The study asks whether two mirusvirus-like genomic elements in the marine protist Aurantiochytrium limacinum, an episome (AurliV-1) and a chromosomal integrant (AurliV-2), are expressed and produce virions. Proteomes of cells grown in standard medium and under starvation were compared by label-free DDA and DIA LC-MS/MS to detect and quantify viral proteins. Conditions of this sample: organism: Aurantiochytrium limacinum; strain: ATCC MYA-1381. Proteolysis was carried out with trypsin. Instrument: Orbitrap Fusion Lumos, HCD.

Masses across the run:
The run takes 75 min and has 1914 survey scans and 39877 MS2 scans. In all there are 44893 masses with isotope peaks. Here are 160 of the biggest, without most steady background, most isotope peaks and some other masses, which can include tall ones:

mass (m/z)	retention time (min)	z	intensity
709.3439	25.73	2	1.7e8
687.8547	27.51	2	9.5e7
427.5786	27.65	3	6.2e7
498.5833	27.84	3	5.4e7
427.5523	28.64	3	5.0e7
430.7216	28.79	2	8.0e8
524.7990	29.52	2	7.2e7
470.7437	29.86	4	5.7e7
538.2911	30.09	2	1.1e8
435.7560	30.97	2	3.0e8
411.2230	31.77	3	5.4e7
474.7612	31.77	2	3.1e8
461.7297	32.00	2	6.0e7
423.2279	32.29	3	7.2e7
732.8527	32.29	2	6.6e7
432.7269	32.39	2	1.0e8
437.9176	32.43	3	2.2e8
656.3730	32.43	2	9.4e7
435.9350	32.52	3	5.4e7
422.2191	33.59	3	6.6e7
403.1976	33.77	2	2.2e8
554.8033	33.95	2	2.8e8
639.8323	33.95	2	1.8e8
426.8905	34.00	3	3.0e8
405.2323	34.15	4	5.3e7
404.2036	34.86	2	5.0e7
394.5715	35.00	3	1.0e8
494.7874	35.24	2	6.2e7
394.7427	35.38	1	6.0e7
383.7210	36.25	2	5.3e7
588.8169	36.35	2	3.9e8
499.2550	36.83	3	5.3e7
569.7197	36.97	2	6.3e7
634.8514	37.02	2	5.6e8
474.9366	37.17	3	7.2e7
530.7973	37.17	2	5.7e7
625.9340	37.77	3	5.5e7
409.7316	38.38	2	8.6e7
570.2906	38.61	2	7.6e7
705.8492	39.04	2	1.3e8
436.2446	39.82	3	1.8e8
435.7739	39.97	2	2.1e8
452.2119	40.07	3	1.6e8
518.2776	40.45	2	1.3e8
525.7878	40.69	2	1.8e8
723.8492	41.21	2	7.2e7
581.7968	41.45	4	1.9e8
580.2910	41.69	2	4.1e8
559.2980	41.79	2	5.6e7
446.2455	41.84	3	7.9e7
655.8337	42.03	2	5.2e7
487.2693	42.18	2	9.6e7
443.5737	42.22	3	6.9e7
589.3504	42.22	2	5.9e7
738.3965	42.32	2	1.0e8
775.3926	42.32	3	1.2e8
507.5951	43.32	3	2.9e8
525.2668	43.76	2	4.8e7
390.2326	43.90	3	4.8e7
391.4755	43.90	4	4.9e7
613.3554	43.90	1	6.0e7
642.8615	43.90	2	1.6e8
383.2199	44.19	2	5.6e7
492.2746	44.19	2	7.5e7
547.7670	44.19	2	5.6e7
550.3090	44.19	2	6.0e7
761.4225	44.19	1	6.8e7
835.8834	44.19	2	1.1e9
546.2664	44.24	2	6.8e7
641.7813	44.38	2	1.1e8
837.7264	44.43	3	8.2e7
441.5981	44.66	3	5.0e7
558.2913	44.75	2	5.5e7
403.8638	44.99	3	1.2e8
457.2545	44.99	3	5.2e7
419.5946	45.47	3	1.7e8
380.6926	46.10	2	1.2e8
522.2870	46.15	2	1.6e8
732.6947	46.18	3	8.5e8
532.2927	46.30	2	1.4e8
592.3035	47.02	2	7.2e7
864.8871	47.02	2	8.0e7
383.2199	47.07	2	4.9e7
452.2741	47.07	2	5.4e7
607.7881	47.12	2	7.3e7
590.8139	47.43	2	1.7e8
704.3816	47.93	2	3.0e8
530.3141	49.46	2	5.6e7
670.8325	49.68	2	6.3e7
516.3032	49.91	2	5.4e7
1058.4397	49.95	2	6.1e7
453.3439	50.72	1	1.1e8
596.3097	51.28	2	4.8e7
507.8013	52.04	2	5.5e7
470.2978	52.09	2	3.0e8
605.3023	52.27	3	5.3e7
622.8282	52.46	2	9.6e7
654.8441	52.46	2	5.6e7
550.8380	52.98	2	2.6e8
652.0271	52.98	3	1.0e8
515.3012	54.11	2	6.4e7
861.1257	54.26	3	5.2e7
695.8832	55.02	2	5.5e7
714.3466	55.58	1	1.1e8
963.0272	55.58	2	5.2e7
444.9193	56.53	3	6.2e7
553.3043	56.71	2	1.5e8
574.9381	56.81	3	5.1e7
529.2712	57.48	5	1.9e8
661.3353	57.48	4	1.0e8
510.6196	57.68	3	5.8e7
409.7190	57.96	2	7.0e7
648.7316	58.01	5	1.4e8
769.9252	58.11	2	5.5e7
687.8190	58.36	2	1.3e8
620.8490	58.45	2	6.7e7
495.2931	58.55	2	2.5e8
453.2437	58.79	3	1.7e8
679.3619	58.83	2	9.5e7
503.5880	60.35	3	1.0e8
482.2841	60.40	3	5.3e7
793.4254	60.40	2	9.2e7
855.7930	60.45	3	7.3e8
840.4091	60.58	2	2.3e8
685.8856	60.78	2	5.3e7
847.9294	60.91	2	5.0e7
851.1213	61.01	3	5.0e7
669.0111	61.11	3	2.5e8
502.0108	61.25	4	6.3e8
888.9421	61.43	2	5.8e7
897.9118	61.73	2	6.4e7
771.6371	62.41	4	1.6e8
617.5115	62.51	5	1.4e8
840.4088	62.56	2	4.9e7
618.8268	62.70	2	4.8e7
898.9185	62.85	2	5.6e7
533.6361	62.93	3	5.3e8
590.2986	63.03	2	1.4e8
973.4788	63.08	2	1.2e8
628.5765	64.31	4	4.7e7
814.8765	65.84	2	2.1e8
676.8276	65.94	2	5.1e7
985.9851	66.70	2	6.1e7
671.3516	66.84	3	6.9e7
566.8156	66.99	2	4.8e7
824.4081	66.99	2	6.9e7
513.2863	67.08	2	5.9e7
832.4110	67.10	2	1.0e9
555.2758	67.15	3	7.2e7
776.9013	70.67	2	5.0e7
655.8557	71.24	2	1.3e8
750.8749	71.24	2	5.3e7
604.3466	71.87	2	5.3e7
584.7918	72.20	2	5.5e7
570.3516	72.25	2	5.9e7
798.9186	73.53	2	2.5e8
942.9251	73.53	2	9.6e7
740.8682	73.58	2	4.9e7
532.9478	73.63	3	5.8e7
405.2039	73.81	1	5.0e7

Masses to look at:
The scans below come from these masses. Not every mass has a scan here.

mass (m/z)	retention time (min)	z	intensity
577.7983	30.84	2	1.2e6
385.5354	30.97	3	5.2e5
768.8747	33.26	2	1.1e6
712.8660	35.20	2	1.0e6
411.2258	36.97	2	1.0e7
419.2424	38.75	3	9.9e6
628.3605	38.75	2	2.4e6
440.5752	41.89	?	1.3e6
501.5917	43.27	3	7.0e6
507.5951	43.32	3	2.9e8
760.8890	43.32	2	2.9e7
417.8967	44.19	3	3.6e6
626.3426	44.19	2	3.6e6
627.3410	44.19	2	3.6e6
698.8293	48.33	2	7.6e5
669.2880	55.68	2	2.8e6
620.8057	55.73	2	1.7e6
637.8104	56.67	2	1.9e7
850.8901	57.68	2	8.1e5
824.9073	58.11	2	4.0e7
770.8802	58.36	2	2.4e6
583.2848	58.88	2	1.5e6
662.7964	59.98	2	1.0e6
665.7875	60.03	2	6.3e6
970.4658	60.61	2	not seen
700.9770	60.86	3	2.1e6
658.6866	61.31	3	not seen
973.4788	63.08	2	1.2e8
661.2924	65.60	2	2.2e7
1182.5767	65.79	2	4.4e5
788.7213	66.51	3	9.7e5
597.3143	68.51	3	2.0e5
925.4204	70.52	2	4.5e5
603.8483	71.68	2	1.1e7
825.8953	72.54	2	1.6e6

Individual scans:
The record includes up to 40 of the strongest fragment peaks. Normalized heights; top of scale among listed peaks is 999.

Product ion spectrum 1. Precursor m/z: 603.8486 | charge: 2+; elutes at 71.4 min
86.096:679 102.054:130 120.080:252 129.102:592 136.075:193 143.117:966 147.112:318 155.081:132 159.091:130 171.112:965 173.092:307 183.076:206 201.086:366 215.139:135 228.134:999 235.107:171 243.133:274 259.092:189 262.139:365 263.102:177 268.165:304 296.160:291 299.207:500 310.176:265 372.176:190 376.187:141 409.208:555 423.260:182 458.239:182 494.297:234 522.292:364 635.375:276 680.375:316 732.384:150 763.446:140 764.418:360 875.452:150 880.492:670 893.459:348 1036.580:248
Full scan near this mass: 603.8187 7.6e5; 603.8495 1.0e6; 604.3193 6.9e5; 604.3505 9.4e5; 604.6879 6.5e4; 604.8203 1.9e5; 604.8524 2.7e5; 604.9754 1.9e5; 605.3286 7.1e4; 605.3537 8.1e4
Marked peaks: 147.112 is y1, 310.176 is y2, 423.260 is y3, 494.297 is y4, 680.375 is y5, 880.492 is y7, 1036.580 is y9, 171.112 is b2, 228.134 is b3, 129.102 is y1-H2O, 143.117 is a2, 458.239 is int. SLWA, 86.096 is imm. L/I, 136.075 is imm. Y, 159.091 is imm. W
Assignment: VAGVSLWALYK [near certain, 99%]

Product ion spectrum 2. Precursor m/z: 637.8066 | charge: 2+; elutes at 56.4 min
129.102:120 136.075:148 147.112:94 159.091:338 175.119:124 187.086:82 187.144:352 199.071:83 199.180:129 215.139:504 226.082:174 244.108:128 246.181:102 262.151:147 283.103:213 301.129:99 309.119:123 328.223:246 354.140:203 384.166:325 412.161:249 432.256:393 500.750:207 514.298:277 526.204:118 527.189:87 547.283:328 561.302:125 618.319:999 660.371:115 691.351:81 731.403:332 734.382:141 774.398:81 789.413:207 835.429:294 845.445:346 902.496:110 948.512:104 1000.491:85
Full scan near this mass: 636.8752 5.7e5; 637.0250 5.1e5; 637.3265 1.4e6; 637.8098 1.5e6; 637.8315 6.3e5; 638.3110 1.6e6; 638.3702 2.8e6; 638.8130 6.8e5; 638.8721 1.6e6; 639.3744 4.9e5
Marked peaks: 175.119 is y1, 262.151 is y2, 432.256 is y4, 547.283 is y5, 618.319 is y6, 731.403 is y7, 845.445 is y8, 226.082 is b3-H2O, 412.161 is b4-H2O, 526.204 is b5-H2O, 527.189 is b5-NH3, 244.108 is int. GW, 301.129 is int. WN, 159.091 is imm. W
Assignment: EGGWNIADAVSR [very likely, 90%]

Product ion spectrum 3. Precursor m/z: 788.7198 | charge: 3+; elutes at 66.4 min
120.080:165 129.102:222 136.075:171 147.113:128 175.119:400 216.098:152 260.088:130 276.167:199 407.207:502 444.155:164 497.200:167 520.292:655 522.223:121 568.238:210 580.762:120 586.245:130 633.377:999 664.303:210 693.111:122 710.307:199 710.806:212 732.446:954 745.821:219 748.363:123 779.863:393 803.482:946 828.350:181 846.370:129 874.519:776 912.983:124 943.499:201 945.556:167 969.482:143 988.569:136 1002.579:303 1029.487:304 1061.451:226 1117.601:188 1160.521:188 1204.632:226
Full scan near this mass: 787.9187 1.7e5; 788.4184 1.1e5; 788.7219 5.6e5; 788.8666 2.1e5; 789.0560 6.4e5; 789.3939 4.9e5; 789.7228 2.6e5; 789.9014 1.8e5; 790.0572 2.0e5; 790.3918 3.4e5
Marked peaks: 276.167 is y2, 407.207 is y3, 520.292 is y4, 633.377 is y5, 732.446 is y6, 803.482 is y7, 874.519 is y8, 945.556 is y9, 1002.579 is y10, 1117.601 is y11, 1204.632 is y12, 1061.451 is b12, 1160.521 is b13, 586.245 is b7-H2O, 828.350 is b10-H2O, 216.098 is a3, 260.088 is int. SDG
Assignment: EGGSTTAGNASQVSDGAAAVILMSR[+14.0157] [very likely, 85%]

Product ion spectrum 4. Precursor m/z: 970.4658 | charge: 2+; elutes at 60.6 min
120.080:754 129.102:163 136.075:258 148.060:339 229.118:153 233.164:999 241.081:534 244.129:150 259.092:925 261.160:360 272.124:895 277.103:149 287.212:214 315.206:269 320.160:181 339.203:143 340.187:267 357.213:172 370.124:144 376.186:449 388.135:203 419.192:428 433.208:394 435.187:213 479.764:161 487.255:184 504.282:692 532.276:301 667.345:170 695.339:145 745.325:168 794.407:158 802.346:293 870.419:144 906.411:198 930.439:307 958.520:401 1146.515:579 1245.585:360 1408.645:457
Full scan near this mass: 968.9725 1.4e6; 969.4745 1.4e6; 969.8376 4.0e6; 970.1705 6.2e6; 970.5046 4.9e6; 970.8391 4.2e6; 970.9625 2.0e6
Marked peaks: 148.060 is y1, 277.103 is y2, 745.325 is y6, 802.346 is y7, 930.439 is y8, 1146.515 is y10, 1245.585 is y11, 1408.645 is y12, 261.160 is b2, 376.186 is b3, 433.208 is b4, 532.276 is b5, 695.339 is b6, 794.407 is b7, 259.092 is y2-H2O, 388.135 is y3-H2O, 233.164 is a2, 504.282 is a5, 667.345 is a6, 229.118 is int. LD, 272.124 is int. DGV, 320.160 is int. GVY, 340.187 is int. PIE, 435.187 is int. DGVY, 120.080 is imm. F, 136.075 is imm. Y
Assignment: FLDGVYVSEKGPIED[+14.0157]EE [likely, 80%]; alternatively FLDGVYVSEKGPIE[+14.0157]DEE [long shot, 10%]

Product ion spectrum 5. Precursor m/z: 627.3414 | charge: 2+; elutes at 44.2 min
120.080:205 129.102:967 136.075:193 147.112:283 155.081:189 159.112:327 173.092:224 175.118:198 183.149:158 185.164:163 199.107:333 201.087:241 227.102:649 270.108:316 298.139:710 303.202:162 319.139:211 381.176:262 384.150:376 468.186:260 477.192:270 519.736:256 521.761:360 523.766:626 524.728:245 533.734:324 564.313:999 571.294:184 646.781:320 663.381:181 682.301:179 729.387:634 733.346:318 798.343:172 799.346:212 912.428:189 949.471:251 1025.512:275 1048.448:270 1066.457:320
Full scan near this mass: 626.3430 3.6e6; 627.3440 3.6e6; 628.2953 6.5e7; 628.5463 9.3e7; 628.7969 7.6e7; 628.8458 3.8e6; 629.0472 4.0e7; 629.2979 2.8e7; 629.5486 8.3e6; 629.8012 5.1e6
Marked peaks: 147.112 is y1, 303.202 is y3, 798.343 is y8, 949.471 is b9, 129.102 is y1-H2O, 136.075 is imm. Y, 799.346 is y8 isotope
Assignment: KVLICGYGDVGK at M+2 [long shot, 35%]

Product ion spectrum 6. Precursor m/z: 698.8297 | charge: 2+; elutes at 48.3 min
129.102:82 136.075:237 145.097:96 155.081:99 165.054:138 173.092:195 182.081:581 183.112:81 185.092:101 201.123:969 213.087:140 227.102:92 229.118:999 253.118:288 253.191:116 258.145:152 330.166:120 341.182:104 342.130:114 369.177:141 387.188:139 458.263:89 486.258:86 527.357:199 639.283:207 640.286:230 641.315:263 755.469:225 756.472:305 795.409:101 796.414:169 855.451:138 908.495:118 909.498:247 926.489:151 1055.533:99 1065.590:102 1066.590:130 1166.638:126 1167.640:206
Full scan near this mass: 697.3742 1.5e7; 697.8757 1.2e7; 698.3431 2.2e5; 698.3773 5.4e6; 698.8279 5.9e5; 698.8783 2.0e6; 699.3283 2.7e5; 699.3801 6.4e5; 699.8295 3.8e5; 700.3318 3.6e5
Marked peaks: 855.451 is y6, 926.489 is y7, 1055.533 is y8, 641.315 is y10^2, 213.087 is b2, 342.130 is b3, 129.102 is y1-H2O, 185.092 is a2, 136.075 is imm. Y
Assignment: DPEEAYQNFRK [very likely, 90%]

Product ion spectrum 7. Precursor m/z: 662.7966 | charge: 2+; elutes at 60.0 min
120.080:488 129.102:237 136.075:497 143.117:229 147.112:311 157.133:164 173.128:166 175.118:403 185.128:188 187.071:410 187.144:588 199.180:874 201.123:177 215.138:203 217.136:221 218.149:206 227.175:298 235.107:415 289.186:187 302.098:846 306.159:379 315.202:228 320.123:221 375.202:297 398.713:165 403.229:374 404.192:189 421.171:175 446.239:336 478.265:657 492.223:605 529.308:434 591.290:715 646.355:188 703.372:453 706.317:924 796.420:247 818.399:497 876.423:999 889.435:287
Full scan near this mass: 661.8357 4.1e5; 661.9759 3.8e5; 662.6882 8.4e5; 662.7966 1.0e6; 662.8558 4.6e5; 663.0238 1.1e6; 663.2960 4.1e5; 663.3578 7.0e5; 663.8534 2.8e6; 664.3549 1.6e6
Marked peaks: 175.118 is y1, 306.159 is y2, 492.223 is y4, 591.290 is y5, 706.317 is y6, 876.423 is y8, 187.071 is b2, 302.098 is b3, 320.123 is int. DFG, 120.080 is imm. F
Assignment: ADDFGLDVGEMR [near certain, 99%]

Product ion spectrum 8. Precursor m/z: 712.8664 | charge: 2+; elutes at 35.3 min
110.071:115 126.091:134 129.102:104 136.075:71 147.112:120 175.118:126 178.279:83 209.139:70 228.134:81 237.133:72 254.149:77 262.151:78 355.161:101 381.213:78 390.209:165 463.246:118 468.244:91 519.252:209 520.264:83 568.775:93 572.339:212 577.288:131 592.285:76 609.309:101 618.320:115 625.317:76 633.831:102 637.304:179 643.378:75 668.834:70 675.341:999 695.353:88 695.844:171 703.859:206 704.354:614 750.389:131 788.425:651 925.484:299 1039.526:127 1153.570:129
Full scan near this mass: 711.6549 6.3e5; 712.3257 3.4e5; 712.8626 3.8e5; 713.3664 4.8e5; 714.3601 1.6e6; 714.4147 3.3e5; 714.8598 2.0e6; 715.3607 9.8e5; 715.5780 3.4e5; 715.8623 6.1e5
Marked peaks: 175.118 is y1, 262.151 is y2, 390.209 is y3, 519.252 is y4, 618.320 is y5, 675.341 is y6, 788.425 is y7, 925.484 is y8, 463.246 is y8^2, 1039.526 is y9, 520.264 is y9^2, 1153.570 is y10, 577.288 is y10^2, 633.831 is y11^2, 637.304 is b6, 750.389 is b7, 568.775 is y10-NH3^2, 625.317 is y11-NH3^2, 668.834 is y12-NH3^2, 254.149 is b3-H2O, 609.309 is a6, 703.859 is prec-H2O^2, 704.354 is prec-NH3^2, 228.134 is int. IN, 110.071 is imm. H
Assignment: ASINNHLGVEQSR [near certain, 99%]

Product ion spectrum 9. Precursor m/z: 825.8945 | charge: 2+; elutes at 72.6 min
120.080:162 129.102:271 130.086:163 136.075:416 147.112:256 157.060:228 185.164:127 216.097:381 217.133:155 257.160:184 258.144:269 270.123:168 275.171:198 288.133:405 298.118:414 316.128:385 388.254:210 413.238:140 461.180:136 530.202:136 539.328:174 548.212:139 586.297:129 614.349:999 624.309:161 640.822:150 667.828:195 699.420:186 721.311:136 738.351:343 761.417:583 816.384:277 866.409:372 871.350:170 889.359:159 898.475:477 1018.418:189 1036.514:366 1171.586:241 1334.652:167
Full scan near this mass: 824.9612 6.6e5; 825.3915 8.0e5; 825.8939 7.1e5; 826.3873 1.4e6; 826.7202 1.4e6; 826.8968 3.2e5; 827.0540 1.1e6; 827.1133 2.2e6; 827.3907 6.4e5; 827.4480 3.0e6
Marked peaks: 147.112 is y1, 275.171 is y2, 388.254 is y3, 614.349 is y5, 761.417 is y6, 898.475 is y7, 1171.586 is y9, 586.297 is y9^2, 1334.652 is y10, 667.828 is y10^2, 316.128 is b2, 889.359 is b6, 129.102 is y1-H2O, 130.086 is y1-NH3, 257.160 is y2-H2O, 258.144 is y2-NH3, 298.118 is b2-H2O, 461.180 is b3-H2O, 548.212 is b4-H2O, 871.350 is b6-H2O, 1018.418 is b7-H2O, 288.133 is a2, 816.384 is prec-H2O^2, 120.080 is imm. F, 136.075 is imm. Y
Assignment: EWYSWHFPELQK at M+1 [near certain, 99%]

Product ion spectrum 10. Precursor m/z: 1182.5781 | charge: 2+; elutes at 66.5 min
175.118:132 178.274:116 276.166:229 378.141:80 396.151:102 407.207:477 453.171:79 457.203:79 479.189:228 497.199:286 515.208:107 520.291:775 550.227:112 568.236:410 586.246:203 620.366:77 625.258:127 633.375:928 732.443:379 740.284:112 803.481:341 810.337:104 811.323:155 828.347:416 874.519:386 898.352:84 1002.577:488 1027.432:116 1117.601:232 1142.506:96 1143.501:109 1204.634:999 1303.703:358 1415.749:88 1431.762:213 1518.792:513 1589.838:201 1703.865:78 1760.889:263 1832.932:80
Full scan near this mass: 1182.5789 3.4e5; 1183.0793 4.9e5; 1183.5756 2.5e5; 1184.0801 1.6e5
Same neutral mass as scan 3, in a different charge state and at about the same time. Recurring here: scan 3's y4, y5, y6, y7, y8, y10, y11 and y12.
Marked peaks: 276.166 is y2, 407.207 is y3, 520.291 is y4, 633.375 is y5, 732.443 is y6, 803.481 is y7, 874.519 is y8, 1002.577 is y10, 1117.601 is y11, 1204.634 is y12, 1303.703 is y13, 1431.762 is y14, 1518.792 is y15, 1589.838 is y16, 1703.865 is y17, 1760.889 is y18, 515.208 is b6-H2O, 586.246 is b7-H2O, 828.347 is b10-H2O, 1142.506 is b13-H2O, 1143.501 is b13-H2O isotope
Assignment: EGGSTTAGNASQVSDGAAAVILMSR[+14.0157] [likely, 65%]

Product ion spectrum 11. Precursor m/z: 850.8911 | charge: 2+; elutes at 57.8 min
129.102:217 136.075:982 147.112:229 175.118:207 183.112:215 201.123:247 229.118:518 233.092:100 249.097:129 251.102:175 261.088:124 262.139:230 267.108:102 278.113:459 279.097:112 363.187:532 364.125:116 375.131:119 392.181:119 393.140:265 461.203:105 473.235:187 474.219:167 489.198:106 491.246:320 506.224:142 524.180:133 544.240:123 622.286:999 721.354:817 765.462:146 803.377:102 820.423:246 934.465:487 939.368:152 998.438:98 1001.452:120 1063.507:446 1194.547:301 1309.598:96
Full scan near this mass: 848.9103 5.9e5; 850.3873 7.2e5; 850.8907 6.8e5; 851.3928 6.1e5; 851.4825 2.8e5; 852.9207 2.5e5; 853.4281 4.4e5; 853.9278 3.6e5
Marked peaks: 147.112 is y1, 262.139 is y2, 363.187 is y3, 491.246 is y4, 622.286 is y5, 721.354 is y6, 820.423 is y7, 934.465 is y8, 1063.507 is y9, 1194.547 is y10, 229.118 is b2, 392.181 is b3, 506.224 is b4, 129.102 is y1-H2O, 473.235 is y4-H2O, 474.219 is y4-NH3, 489.198 is b4-NH3, 201.123 is a2, 251.102 is int. DY-CO, 261.088 is int. ME, 278.113 is int. YN, 279.097 is int. DY, 375.131 is int. NME, 393.140 is int. DYN, 524.180 is int. DYNM, 136.075 is imm. Y
Assignment: IDYNMENVVMQTDK at M+1 [near certain, 99%]

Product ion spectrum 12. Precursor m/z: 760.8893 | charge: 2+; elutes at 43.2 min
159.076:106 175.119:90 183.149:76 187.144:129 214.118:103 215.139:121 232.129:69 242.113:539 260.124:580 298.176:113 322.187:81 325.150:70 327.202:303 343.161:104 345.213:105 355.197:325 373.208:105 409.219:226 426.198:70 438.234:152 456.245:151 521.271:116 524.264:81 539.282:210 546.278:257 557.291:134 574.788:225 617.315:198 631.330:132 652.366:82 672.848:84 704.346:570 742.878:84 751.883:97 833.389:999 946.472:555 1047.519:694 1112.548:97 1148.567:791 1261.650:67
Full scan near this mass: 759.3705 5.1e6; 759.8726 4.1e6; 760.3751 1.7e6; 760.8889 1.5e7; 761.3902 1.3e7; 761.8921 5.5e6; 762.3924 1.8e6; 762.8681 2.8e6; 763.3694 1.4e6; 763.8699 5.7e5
Marked peaks: 175.119 is y1, 322.187 is y2, 409.219 is y3, 546.278 is y4, 617.315 is y5, 704.346 is y6, 833.389 is y7, 946.472 is y8, 1047.519 is y9, 524.264 is y9^2, 1148.567 is y10, 574.788 is y10^2, 1261.650 is y11, 631.330 is y11^2, 159.076 is b2, 260.124 is b3, 373.208 is b4, 1112.548 is b11, 672.848 is y12-H2O^2, 242.113 is b3-H2O, 355.197 is b4-H2O, 456.245 is b5-H2O, 557.291 is b6-H2O, 232.129 is a3, 345.213 is a4, 751.883 is prec-H2O^2, 187.144 is int. TI-CO, 215.139 is int. TI
Assignment: TGTITTIESAHSFR [near certain, 99%]

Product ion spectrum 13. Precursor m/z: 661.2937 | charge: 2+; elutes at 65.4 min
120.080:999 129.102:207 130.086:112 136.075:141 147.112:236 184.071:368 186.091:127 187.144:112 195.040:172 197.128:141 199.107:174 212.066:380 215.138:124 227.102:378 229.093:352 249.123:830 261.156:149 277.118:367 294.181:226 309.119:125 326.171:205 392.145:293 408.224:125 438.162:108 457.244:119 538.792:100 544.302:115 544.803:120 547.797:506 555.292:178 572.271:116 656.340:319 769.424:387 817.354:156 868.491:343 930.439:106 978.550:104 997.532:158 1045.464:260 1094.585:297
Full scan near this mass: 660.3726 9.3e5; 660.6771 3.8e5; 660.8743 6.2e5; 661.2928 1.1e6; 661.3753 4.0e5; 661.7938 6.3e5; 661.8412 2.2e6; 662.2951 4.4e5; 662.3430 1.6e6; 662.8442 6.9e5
Marked peaks: 147.112 is y1, 294.181 is y2, 457.244 is y3, 572.271 is y4, 817.354 is y6, 930.439 is y7, 1045.464 is y8, 277.118 is b2, 392.145 is b3, 129.102 is y1-H2O, 130.086 is y1-NH3, 249.123 is a2, 120.080 is imm. F, 136.075 is imm. Y
Assignment: FEDLNMDYFK [near certain, 99%]

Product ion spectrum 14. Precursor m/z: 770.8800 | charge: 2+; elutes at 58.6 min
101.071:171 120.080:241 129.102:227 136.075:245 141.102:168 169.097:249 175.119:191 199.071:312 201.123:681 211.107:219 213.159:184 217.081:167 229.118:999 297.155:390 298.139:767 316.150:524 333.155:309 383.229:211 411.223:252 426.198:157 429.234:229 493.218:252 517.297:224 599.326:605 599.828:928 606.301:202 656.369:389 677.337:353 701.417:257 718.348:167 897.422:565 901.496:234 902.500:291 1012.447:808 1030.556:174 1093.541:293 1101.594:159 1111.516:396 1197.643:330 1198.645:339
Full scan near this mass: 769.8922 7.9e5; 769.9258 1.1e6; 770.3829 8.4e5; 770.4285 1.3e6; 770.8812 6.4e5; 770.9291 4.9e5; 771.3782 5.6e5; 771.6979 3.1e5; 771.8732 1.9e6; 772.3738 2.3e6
Marked peaks: 175.119 is y1, 493.218 is y4, 606.301 is y5, 677.337 is y6, 897.422 is y8, 1012.447 is y9, 1111.516 is y10, 217.081 is b2, 316.150 is b3, 429.234 is b4, 199.071 is b2-H2O, 298.139 is b3-H2O, 411.223 is b4-H2O, 136.075 is imm. Y
Assignment: ESVLVDGYAINCTR at M+1 [near certain, 99%]

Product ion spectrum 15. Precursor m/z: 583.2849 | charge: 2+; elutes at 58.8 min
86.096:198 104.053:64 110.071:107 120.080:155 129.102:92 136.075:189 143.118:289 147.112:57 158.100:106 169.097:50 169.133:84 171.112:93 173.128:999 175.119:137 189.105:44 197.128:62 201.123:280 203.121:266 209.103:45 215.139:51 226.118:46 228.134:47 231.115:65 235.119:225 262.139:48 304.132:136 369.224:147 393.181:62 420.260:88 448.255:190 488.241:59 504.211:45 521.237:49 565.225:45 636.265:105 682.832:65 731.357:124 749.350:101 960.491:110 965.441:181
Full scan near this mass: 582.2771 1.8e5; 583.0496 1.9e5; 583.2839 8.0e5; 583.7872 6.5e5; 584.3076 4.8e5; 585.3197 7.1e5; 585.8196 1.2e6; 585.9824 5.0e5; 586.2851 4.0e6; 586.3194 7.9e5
Marked peaks: 147.112 is y1, 262.139 is y2, 393.181 is y3, 521.237 is y4, 636.265 is y5, 749.350 is y6, 965.441 is y8, 201.123 is b2, 304.132 is b3, 129.102 is y1-H2O, 504.211 is y4-NH3, 173.128 is a2, 86.096 is imm. L/I, 104.053 is imm. M
Assignment: SICLLDQMDK [near certain, 99%]

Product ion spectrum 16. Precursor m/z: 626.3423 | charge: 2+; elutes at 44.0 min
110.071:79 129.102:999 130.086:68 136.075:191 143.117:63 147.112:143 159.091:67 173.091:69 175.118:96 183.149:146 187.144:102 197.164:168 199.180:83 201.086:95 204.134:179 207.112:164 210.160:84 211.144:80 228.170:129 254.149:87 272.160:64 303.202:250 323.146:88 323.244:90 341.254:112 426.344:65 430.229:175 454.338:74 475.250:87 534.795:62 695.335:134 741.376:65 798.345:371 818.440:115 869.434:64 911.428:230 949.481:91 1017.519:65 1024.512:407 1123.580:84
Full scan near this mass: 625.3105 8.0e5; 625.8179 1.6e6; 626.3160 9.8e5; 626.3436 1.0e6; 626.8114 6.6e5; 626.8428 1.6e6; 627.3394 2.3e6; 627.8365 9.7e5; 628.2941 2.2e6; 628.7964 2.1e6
Marked peaks: 147.112 is y1, 204.134 is y2, 303.202 is y3, 475.250 is y5, 695.335 is y7, 798.345 is y8, 911.428 is y9, 1024.512 is y10, 1123.580 is y11, 228.170 is b2, 341.254 is b3, 454.338 is b4, 949.481 is b9, 129.102 is y1-H2O, 130.086 is y1-NH3, 210.160 is b2-H2O, 211.144 is b2-NH3, 323.244 is b3-H2O, 426.344 is a4, 136.075 is imm. Y
Assignment: KVLICGYGDVGK [near certain, 99%]

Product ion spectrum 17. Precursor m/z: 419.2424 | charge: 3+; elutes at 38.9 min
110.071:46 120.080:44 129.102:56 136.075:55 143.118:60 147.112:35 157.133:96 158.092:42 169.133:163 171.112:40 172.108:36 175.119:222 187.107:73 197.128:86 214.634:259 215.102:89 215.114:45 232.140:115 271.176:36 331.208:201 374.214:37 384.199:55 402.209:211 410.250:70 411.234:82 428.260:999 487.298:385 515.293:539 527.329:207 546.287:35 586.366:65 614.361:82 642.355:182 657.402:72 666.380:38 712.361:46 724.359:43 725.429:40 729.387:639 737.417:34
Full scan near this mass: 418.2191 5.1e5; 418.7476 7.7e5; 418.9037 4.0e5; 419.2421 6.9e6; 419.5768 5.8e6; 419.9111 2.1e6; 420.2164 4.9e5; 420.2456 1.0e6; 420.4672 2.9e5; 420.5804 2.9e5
Marked peaks: 175.119 is y1, 232.140 is y2, 331.208 is y3, 428.260 is y4, 214.634 is y4^2, 527.329 is y5, 642.355 is y6, 158.092 is b3^2, 402.209 is b4, 515.293 is b5, 614.361 is b6, 729.387 is b7, 215.114 is y2-NH3, 410.250 is y4-H2O, 411.234 is y4-NH3, 384.199 is b4-H2O, 712.361 is b7-NH3, 374.214 is a4, 487.298 is a5, 586.366 is a6, 169.133 is int. VP-CO, 187.107 is int. VD-CO, 197.128 is int. VP, 215.102 is int. VD
Assignment: RTGSIVDVPVGR [near certain, 99%]

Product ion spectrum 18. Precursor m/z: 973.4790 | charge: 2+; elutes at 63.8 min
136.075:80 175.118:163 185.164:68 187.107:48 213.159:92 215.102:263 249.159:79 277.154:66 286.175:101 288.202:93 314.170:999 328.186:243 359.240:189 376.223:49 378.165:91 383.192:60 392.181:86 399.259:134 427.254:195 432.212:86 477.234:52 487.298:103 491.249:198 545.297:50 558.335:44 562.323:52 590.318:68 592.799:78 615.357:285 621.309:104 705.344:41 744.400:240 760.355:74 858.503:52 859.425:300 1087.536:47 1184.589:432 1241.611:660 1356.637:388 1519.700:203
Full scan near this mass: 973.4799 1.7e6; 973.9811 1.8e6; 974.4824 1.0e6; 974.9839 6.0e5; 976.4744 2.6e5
Marked peaks: -
Assignment: not identified

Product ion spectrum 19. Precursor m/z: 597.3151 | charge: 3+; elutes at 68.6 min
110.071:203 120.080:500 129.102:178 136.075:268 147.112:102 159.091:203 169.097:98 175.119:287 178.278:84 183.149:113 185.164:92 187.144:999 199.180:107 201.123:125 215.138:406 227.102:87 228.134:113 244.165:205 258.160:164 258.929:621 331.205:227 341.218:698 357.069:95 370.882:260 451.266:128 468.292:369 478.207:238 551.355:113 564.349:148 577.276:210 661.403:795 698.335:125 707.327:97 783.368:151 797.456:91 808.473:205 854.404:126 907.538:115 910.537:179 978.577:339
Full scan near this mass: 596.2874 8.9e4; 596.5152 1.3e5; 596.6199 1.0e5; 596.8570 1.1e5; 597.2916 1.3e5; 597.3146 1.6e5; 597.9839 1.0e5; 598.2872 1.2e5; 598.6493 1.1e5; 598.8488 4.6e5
Marked peaks: 175.119 is y1, 451.266 is y3, 564.349 is y4, 661.403 is y5, 331.205 is y5^2, 808.473 is y6, 783.368 is b6, 854.404 is b7, 120.080 is b2-H2O^2, 136.075 is imm. Y
Assignment: KQYSEFAQFPIYLR [near certain, 99%]

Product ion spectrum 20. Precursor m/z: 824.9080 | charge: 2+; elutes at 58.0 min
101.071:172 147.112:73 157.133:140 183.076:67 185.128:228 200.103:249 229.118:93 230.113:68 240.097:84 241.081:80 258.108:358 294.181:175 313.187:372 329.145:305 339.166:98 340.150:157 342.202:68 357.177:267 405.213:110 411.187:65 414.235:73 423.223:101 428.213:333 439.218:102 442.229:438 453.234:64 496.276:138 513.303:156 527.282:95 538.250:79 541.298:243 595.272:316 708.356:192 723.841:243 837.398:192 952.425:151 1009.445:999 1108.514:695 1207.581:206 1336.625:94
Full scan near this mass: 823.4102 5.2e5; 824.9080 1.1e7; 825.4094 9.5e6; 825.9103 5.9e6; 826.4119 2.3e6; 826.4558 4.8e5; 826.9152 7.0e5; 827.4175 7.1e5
Marked peaks: 147.112 is y1, 294.181 is y2, 423.223 is y3, 538.250 is y4, 595.272 is y5, 708.356 is y6, 1108.514 is y10, 1207.581 is y11, 1336.625 is y12, 185.128 is b2, 313.187 is b3, 442.229 is b4, 541.298 is b5, 405.213 is y3-H2O, 723.841 is y13-H2O^2, 157.133 is a2, 414.235 is a4, 513.303 is a5, 200.103 is int. AQ, 229.118 is int. EV, 230.113 is int. QE-CO, 240.097 is int. QE-H2O, 258.108 is int. QE, 329.145 is int. AQE, 339.166 is int. QEV-H2O, 357.177 is int. QEV, 428.213 is int. AQEV, 101.071 is imm. Q
Assignment: IAQEVE[+14.0157]GGE[+14.0157]LGDEFK [very likely, 85%]

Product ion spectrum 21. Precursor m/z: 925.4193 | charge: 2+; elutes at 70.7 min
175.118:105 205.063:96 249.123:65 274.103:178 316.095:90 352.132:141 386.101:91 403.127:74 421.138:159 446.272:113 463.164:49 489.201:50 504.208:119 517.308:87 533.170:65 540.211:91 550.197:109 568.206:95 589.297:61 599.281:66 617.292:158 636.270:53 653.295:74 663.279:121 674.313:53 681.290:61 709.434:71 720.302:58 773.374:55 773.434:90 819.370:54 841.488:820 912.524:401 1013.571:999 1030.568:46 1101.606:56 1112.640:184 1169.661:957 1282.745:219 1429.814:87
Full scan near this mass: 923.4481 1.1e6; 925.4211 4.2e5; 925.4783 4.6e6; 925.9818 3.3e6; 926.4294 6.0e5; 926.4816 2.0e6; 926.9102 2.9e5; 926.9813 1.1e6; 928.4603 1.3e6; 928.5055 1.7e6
Marked peaks: 249.123 is a2
Assignment: EFADSVEM[+15.9949]EFLETSAK at M+1 [toss-up, 50%]; alternatively MPETANSEAQRDENTR at M+1 [long shot, 15%]

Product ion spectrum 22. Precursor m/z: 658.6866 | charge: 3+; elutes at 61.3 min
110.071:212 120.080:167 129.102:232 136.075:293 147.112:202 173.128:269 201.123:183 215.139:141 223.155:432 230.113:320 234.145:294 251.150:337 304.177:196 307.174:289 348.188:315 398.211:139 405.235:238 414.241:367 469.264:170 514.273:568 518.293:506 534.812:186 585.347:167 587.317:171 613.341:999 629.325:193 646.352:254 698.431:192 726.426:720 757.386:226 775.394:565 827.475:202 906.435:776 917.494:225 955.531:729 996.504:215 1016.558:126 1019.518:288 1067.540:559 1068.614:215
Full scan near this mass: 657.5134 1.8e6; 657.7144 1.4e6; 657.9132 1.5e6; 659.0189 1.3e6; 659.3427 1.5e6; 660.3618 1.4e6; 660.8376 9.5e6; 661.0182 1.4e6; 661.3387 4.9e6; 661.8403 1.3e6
Marked peaks: 147.112 is y1, 906.435 is y8, 1019.518 is y9, 514.273 is b4, 613.341 is b5, 307.174 is b5^2, 726.426 is b6, 827.475 is b7, 414.241 is b7^2, 955.531 is b8, 1068.614 is b9, 534.812 is b9^2, 129.102 is y1-H2O, 201.123 is y2-NH3, 405.235 is b7-H2O^2, 469.264 is b8-H2O^2, 585.347 is a5, 698.431 is a6, 215.139 is int. IT, 230.113 is int. TQ
Assignment: RTQQVITQLM[+15.9949]EQGLNAK [very likely, 90%]

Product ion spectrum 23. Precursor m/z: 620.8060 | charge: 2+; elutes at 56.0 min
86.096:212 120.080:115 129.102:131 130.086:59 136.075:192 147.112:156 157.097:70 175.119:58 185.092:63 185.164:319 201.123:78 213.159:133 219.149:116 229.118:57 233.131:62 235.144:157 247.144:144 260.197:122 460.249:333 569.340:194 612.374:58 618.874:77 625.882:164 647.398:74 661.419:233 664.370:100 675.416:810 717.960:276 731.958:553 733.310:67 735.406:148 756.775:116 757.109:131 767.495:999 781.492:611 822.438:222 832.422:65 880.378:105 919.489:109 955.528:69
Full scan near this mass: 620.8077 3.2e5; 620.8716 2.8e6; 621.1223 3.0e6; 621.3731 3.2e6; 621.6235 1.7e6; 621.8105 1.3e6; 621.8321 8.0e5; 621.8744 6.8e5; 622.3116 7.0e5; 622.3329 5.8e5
Marked peaks: 175.119 is y1, 733.310 is y6, 880.378 is y7, 247.144 is b2, 219.149 is a2, 86.096 is imm. L/I, 120.080 is imm. F
Assignment: VFIFEQEDGR at M+1 [likely, 75%]

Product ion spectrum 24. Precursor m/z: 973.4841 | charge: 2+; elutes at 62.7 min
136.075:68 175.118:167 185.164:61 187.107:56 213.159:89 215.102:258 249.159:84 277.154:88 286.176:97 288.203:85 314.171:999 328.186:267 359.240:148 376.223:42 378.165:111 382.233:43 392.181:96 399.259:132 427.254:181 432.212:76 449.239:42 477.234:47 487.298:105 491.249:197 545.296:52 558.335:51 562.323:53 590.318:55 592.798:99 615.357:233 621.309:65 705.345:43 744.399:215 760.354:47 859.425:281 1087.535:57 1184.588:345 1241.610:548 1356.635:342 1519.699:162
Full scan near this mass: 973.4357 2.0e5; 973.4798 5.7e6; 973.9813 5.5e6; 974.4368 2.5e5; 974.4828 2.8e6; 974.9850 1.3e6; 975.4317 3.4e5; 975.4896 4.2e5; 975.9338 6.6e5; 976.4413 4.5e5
Marked peaks: -
Assignment: unidentified

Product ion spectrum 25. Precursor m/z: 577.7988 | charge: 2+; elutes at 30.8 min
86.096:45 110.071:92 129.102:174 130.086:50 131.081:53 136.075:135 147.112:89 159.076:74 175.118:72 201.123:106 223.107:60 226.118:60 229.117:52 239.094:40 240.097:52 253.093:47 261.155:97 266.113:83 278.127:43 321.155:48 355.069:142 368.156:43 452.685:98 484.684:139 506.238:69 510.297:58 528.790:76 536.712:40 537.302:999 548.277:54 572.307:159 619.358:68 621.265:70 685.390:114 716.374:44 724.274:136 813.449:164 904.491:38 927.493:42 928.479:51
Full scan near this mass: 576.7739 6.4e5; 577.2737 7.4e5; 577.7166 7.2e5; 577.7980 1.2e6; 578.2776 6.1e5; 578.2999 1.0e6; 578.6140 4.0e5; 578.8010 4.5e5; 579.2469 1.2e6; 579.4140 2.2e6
Marked peaks: 147.112 is y1, 619.358 is y6, 904.491 is y9, 129.102 is y1-H2O, 130.086 is y1-NH3, 223.107 is a2, 136.075 is imm. Y
Assignment: YSDAVAAAMKK [very likely, 90%]

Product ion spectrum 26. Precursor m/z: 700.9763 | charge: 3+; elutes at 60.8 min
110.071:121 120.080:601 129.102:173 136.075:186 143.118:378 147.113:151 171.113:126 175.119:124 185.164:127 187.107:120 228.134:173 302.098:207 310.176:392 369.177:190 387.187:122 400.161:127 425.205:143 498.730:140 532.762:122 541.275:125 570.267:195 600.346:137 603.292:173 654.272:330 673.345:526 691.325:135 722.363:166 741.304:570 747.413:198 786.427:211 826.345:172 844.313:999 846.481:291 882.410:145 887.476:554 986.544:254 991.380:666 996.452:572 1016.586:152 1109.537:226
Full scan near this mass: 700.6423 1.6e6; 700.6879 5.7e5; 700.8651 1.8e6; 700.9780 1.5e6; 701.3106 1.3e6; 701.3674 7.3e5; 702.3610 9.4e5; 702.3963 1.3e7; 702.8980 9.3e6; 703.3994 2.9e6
Marked peaks: 147.113 is y1, 310.176 is y2, 425.205 is y3, 654.272 is y6, 741.304 is y7, 844.313 is y8, 991.380 is y9, 171.113 is b2, 570.267 is b5, 882.410 is b8, 996.452 is b9, 498.730 is b9^2, 1109.537 is b10, 129.102 is y1-H2O, 143.118 is a2, 228.134 is int. NL, 400.161 is int. DFH, 110.071 is imm. H, 120.080 is imm. F, 136.075 is imm. Y
Assignment: GIDFHPSQNLFCSGGDDYK at M+1 [near certain, 99%]

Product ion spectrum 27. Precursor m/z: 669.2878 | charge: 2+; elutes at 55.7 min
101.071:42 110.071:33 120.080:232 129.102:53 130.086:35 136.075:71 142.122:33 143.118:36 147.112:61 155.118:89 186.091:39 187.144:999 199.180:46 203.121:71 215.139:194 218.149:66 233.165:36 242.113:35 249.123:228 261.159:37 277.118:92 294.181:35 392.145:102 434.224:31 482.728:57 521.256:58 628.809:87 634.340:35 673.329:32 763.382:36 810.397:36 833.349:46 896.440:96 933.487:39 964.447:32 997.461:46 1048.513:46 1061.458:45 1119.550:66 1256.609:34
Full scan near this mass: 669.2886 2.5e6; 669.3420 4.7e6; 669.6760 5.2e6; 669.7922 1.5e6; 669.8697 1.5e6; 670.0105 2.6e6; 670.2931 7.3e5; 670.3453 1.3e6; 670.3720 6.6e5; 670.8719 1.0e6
Against scan 13, the neutral mass is about 15.99 Da heavier. Recurring here: that scan's b2, b3, y1 and y2. Shifted by that mass: scan 13's y6 to 833.349, y8 to 1061.458.
Marked peaks: 147.112 is y1, 294.181 is y2, 833.349 is y6, 1061.458 is y8, 277.118 is b2, 392.145 is b3, 129.102 is y1-H2O, 130.086 is y1-NH3, 997.461 is y8-CH4SO, 249.123 is a2, 120.080 is imm. F, 136.075 is imm. Y
Assignment: FEDLNM[+15.9949]DYFK [near certain, 99%]

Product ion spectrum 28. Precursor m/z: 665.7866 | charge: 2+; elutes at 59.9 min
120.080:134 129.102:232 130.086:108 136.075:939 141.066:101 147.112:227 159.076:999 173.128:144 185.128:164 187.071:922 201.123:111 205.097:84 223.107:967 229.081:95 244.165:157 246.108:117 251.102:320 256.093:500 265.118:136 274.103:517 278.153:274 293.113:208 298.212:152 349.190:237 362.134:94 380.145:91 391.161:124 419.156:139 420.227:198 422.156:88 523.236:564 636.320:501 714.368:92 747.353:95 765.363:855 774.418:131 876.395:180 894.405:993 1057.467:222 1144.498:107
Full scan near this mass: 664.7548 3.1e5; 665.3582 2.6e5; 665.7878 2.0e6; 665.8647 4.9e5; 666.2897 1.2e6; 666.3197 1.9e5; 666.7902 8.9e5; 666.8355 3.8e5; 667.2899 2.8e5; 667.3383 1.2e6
Marked peaks: -
Assignment: no peptide assigned

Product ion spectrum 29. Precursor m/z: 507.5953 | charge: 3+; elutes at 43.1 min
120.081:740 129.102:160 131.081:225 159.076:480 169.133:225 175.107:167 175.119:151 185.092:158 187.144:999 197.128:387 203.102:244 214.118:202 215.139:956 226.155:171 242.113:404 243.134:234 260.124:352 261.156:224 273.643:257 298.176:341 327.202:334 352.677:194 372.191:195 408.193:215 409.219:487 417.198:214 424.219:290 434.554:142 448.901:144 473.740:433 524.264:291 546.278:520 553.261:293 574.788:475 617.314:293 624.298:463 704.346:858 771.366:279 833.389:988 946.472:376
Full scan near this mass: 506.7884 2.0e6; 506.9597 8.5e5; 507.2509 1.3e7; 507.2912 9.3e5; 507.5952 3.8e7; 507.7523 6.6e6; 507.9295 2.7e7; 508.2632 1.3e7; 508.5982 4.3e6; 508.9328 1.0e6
The same neutral mass as scan 12, in a different charge state and at about the same time. Recurring here: scan 12's y3, y4, y5, y6, y7, y8, y9^2 and y10^2.
Marked peaks: 175.119 is y1, 409.219 is y3, 546.278 is y4, 273.643 is y4^2, 617.314 is y5, 704.346 is y6, 352.677 is y6^2, 833.389 is y7, 417.198 is y7^2, 946.472 is y8, 473.740 is y8^2, 524.264 is y9^2, 574.788 is y10^2, 159.076 is b2, 260.124 is b3, 408.193 is y7-H2O^2, 242.113 is b3-H2O, 131.081 is a2, 175.107 is int. TT-CO, 185.092 is int. TT-H2O, 187.144 is int. TI-CO, 197.128 is int. TI-H2O, 203.102 is int. TT, 215.139 is int. TI, 243.134 is int. IE, 120.081 is imm. F
Assignment: TGTITTIESAHSFR [near certain, 99%]

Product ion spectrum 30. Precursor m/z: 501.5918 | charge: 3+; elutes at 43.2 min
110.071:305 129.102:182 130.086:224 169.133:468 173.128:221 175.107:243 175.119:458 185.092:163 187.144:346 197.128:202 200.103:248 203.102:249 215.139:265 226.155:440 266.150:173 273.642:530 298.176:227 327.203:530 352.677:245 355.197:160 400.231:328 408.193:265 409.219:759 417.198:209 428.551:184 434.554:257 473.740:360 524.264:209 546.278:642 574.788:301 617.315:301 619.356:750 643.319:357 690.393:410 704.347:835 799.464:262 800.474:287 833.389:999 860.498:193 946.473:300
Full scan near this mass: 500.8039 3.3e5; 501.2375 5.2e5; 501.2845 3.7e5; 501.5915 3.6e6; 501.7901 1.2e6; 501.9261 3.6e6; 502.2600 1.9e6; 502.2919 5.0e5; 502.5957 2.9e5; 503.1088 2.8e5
Marked peaks: 175.119 is y1, 409.219 is y3, 546.278 is y4, 273.642 is y4^2, 617.315 is y5, 704.347 is y6, 352.677 is y6^2, 833.389 is y7, 417.198 is y7^2, 946.473 is y8, 473.740 is y8^2, 524.264 is y9^2, 574.788 is y10^2, 355.197 is b4, 408.193 is y7-H2O^2, 327.203 is a4, 169.133 is int. T[-18.0106]I-CO, 175.107 is int. TT-CO, 185.092 is int. TT-H2O, 187.144 is int. IT-CO, 197.128 is int. T[-18.0106]I, 203.102 is int. TT, 215.139 is int. IT, 298.176 is int. T[-18.0106]IT, 110.071 is imm. H
Assignment: TGT[-18.0106]ITTIESAHSFR [toss-up, 45%]; alternatively T[-18.0106]GTITTIESAHSFR [toss-up, 40%]

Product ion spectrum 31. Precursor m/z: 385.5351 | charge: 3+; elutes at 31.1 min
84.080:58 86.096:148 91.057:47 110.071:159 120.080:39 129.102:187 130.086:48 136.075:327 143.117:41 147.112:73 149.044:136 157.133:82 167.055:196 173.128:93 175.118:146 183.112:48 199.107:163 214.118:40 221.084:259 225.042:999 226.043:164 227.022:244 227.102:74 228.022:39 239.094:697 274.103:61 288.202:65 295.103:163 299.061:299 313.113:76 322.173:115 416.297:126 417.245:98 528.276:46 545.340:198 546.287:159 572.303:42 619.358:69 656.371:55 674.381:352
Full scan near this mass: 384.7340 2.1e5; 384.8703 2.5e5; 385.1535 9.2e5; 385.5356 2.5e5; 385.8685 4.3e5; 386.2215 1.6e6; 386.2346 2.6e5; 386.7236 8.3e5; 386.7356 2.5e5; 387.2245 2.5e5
Marked peaks: 147.112 is y1, 619.358 is y6, 129.102 is y1-H2O, 130.086 is y1-NH3, 84.080 is imm. K-NH3, 136.075 is imm. Y
Assignment: YSDAVAAAMKK [toss-up, 60%]

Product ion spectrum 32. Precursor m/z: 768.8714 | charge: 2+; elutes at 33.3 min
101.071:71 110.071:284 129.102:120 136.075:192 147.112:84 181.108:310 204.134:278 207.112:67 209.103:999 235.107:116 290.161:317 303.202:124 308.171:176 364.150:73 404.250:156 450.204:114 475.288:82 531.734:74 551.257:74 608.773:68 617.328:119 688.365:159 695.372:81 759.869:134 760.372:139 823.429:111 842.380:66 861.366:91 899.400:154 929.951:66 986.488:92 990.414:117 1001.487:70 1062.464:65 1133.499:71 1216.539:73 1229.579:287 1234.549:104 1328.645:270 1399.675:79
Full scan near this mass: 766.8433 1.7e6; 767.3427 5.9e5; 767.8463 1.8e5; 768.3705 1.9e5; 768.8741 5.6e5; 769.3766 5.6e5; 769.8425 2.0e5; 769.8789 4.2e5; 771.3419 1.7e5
Marked peaks: 147.112 is y1, 204.134 is y2, 303.202 is y3, 404.250 is y4, 475.288 is y5, 695.372 is y7, 823.429 is y9, 986.488 is y10, 1229.579 is y13, 1328.645 is y14, 1399.675 is y15, 209.103 is b2, 308.171 is b3, 551.257 is b6, 842.380 is b9, 899.400 is b10, 450.204 is b10^2, 1062.464 is b11, 531.734 is b11^2, 1133.499 is b12, 1234.549 is b13, 129.102 is y1-H2O, 290.161 is b3-H2O, 1216.539 is b13-H2O, 608.773 is b13-H2O^2, 181.108 is a2, 759.869 is prec-H2O^2, 207.112 is int. YA-CO, 235.107 is int. YA, 110.071 is imm. H, 136.075 is imm. Y, 760.372 is prec-H2O^2 isotope
Assignment: HAVGGEYGAGYATVGK [very likely, 90%]

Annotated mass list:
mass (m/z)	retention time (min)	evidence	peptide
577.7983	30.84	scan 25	YSDAVAAAMKK
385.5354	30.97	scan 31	YSDAVAAAMKK (uncertain)
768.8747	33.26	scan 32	HAVGGEYGAGYATVGK
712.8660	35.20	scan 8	ASINNHLGVEQSR
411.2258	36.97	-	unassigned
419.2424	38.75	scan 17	RTGSIVDVPVGR
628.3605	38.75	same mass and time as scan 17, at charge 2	RTGSIVDVPVGR
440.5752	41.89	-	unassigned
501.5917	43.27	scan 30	TGT[-18.0106]ITTIESAHSFR (only a guess)
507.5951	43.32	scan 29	TGTITTIESAHSFR
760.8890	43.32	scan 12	TGTITTIESAHSFR
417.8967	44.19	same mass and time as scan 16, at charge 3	KVLICGYGDVGK
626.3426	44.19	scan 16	KVLICGYGDVGK
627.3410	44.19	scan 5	KVLICGYGDVGK at M+2 (only a guess)
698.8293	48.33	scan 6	DPEEAYQNFRK
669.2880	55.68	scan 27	FEDLNM[+15.9949]DYFK
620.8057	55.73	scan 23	VFIFEQEDGR at M+1 (uncertain)
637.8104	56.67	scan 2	EGGWNIADAVSR
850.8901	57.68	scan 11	IDYNMENVVMQTDK at M+1
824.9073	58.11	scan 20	IAQEVE[+14.0157]GGE[+14.0157]LGDEFK
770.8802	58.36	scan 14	ESVLVDGYAINCTR at M+1
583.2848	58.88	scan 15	SICLLDQMDK
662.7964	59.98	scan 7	ADDFGLDVGEMR
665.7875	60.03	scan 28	unassigned
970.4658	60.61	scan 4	FLDGVYVSEKGPIED[+14.0157]EE (site uncertain)
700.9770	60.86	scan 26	GIDFHPSQNLFCSGGDDYK at M+1
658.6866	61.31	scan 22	RTQQVITQLM[+15.9949]EQGLNAK
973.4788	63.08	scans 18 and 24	unassigned
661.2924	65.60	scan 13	FEDLNMDYFK
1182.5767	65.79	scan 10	EGGSTTAGNASQVSDGAAAVILMSR[+14.0157] (uncertain)
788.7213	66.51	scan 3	EGGSTTAGNASQVSDGAAAVILMSR[+14.0157]
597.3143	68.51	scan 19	KQYSEFAQFPIYLR
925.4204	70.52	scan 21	EFADSVEM[+15.9949]EFLETSAK at M+1 (uncertain)
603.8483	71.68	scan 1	VAGVSLWALYK
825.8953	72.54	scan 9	EWYSWHFPELQK at M+1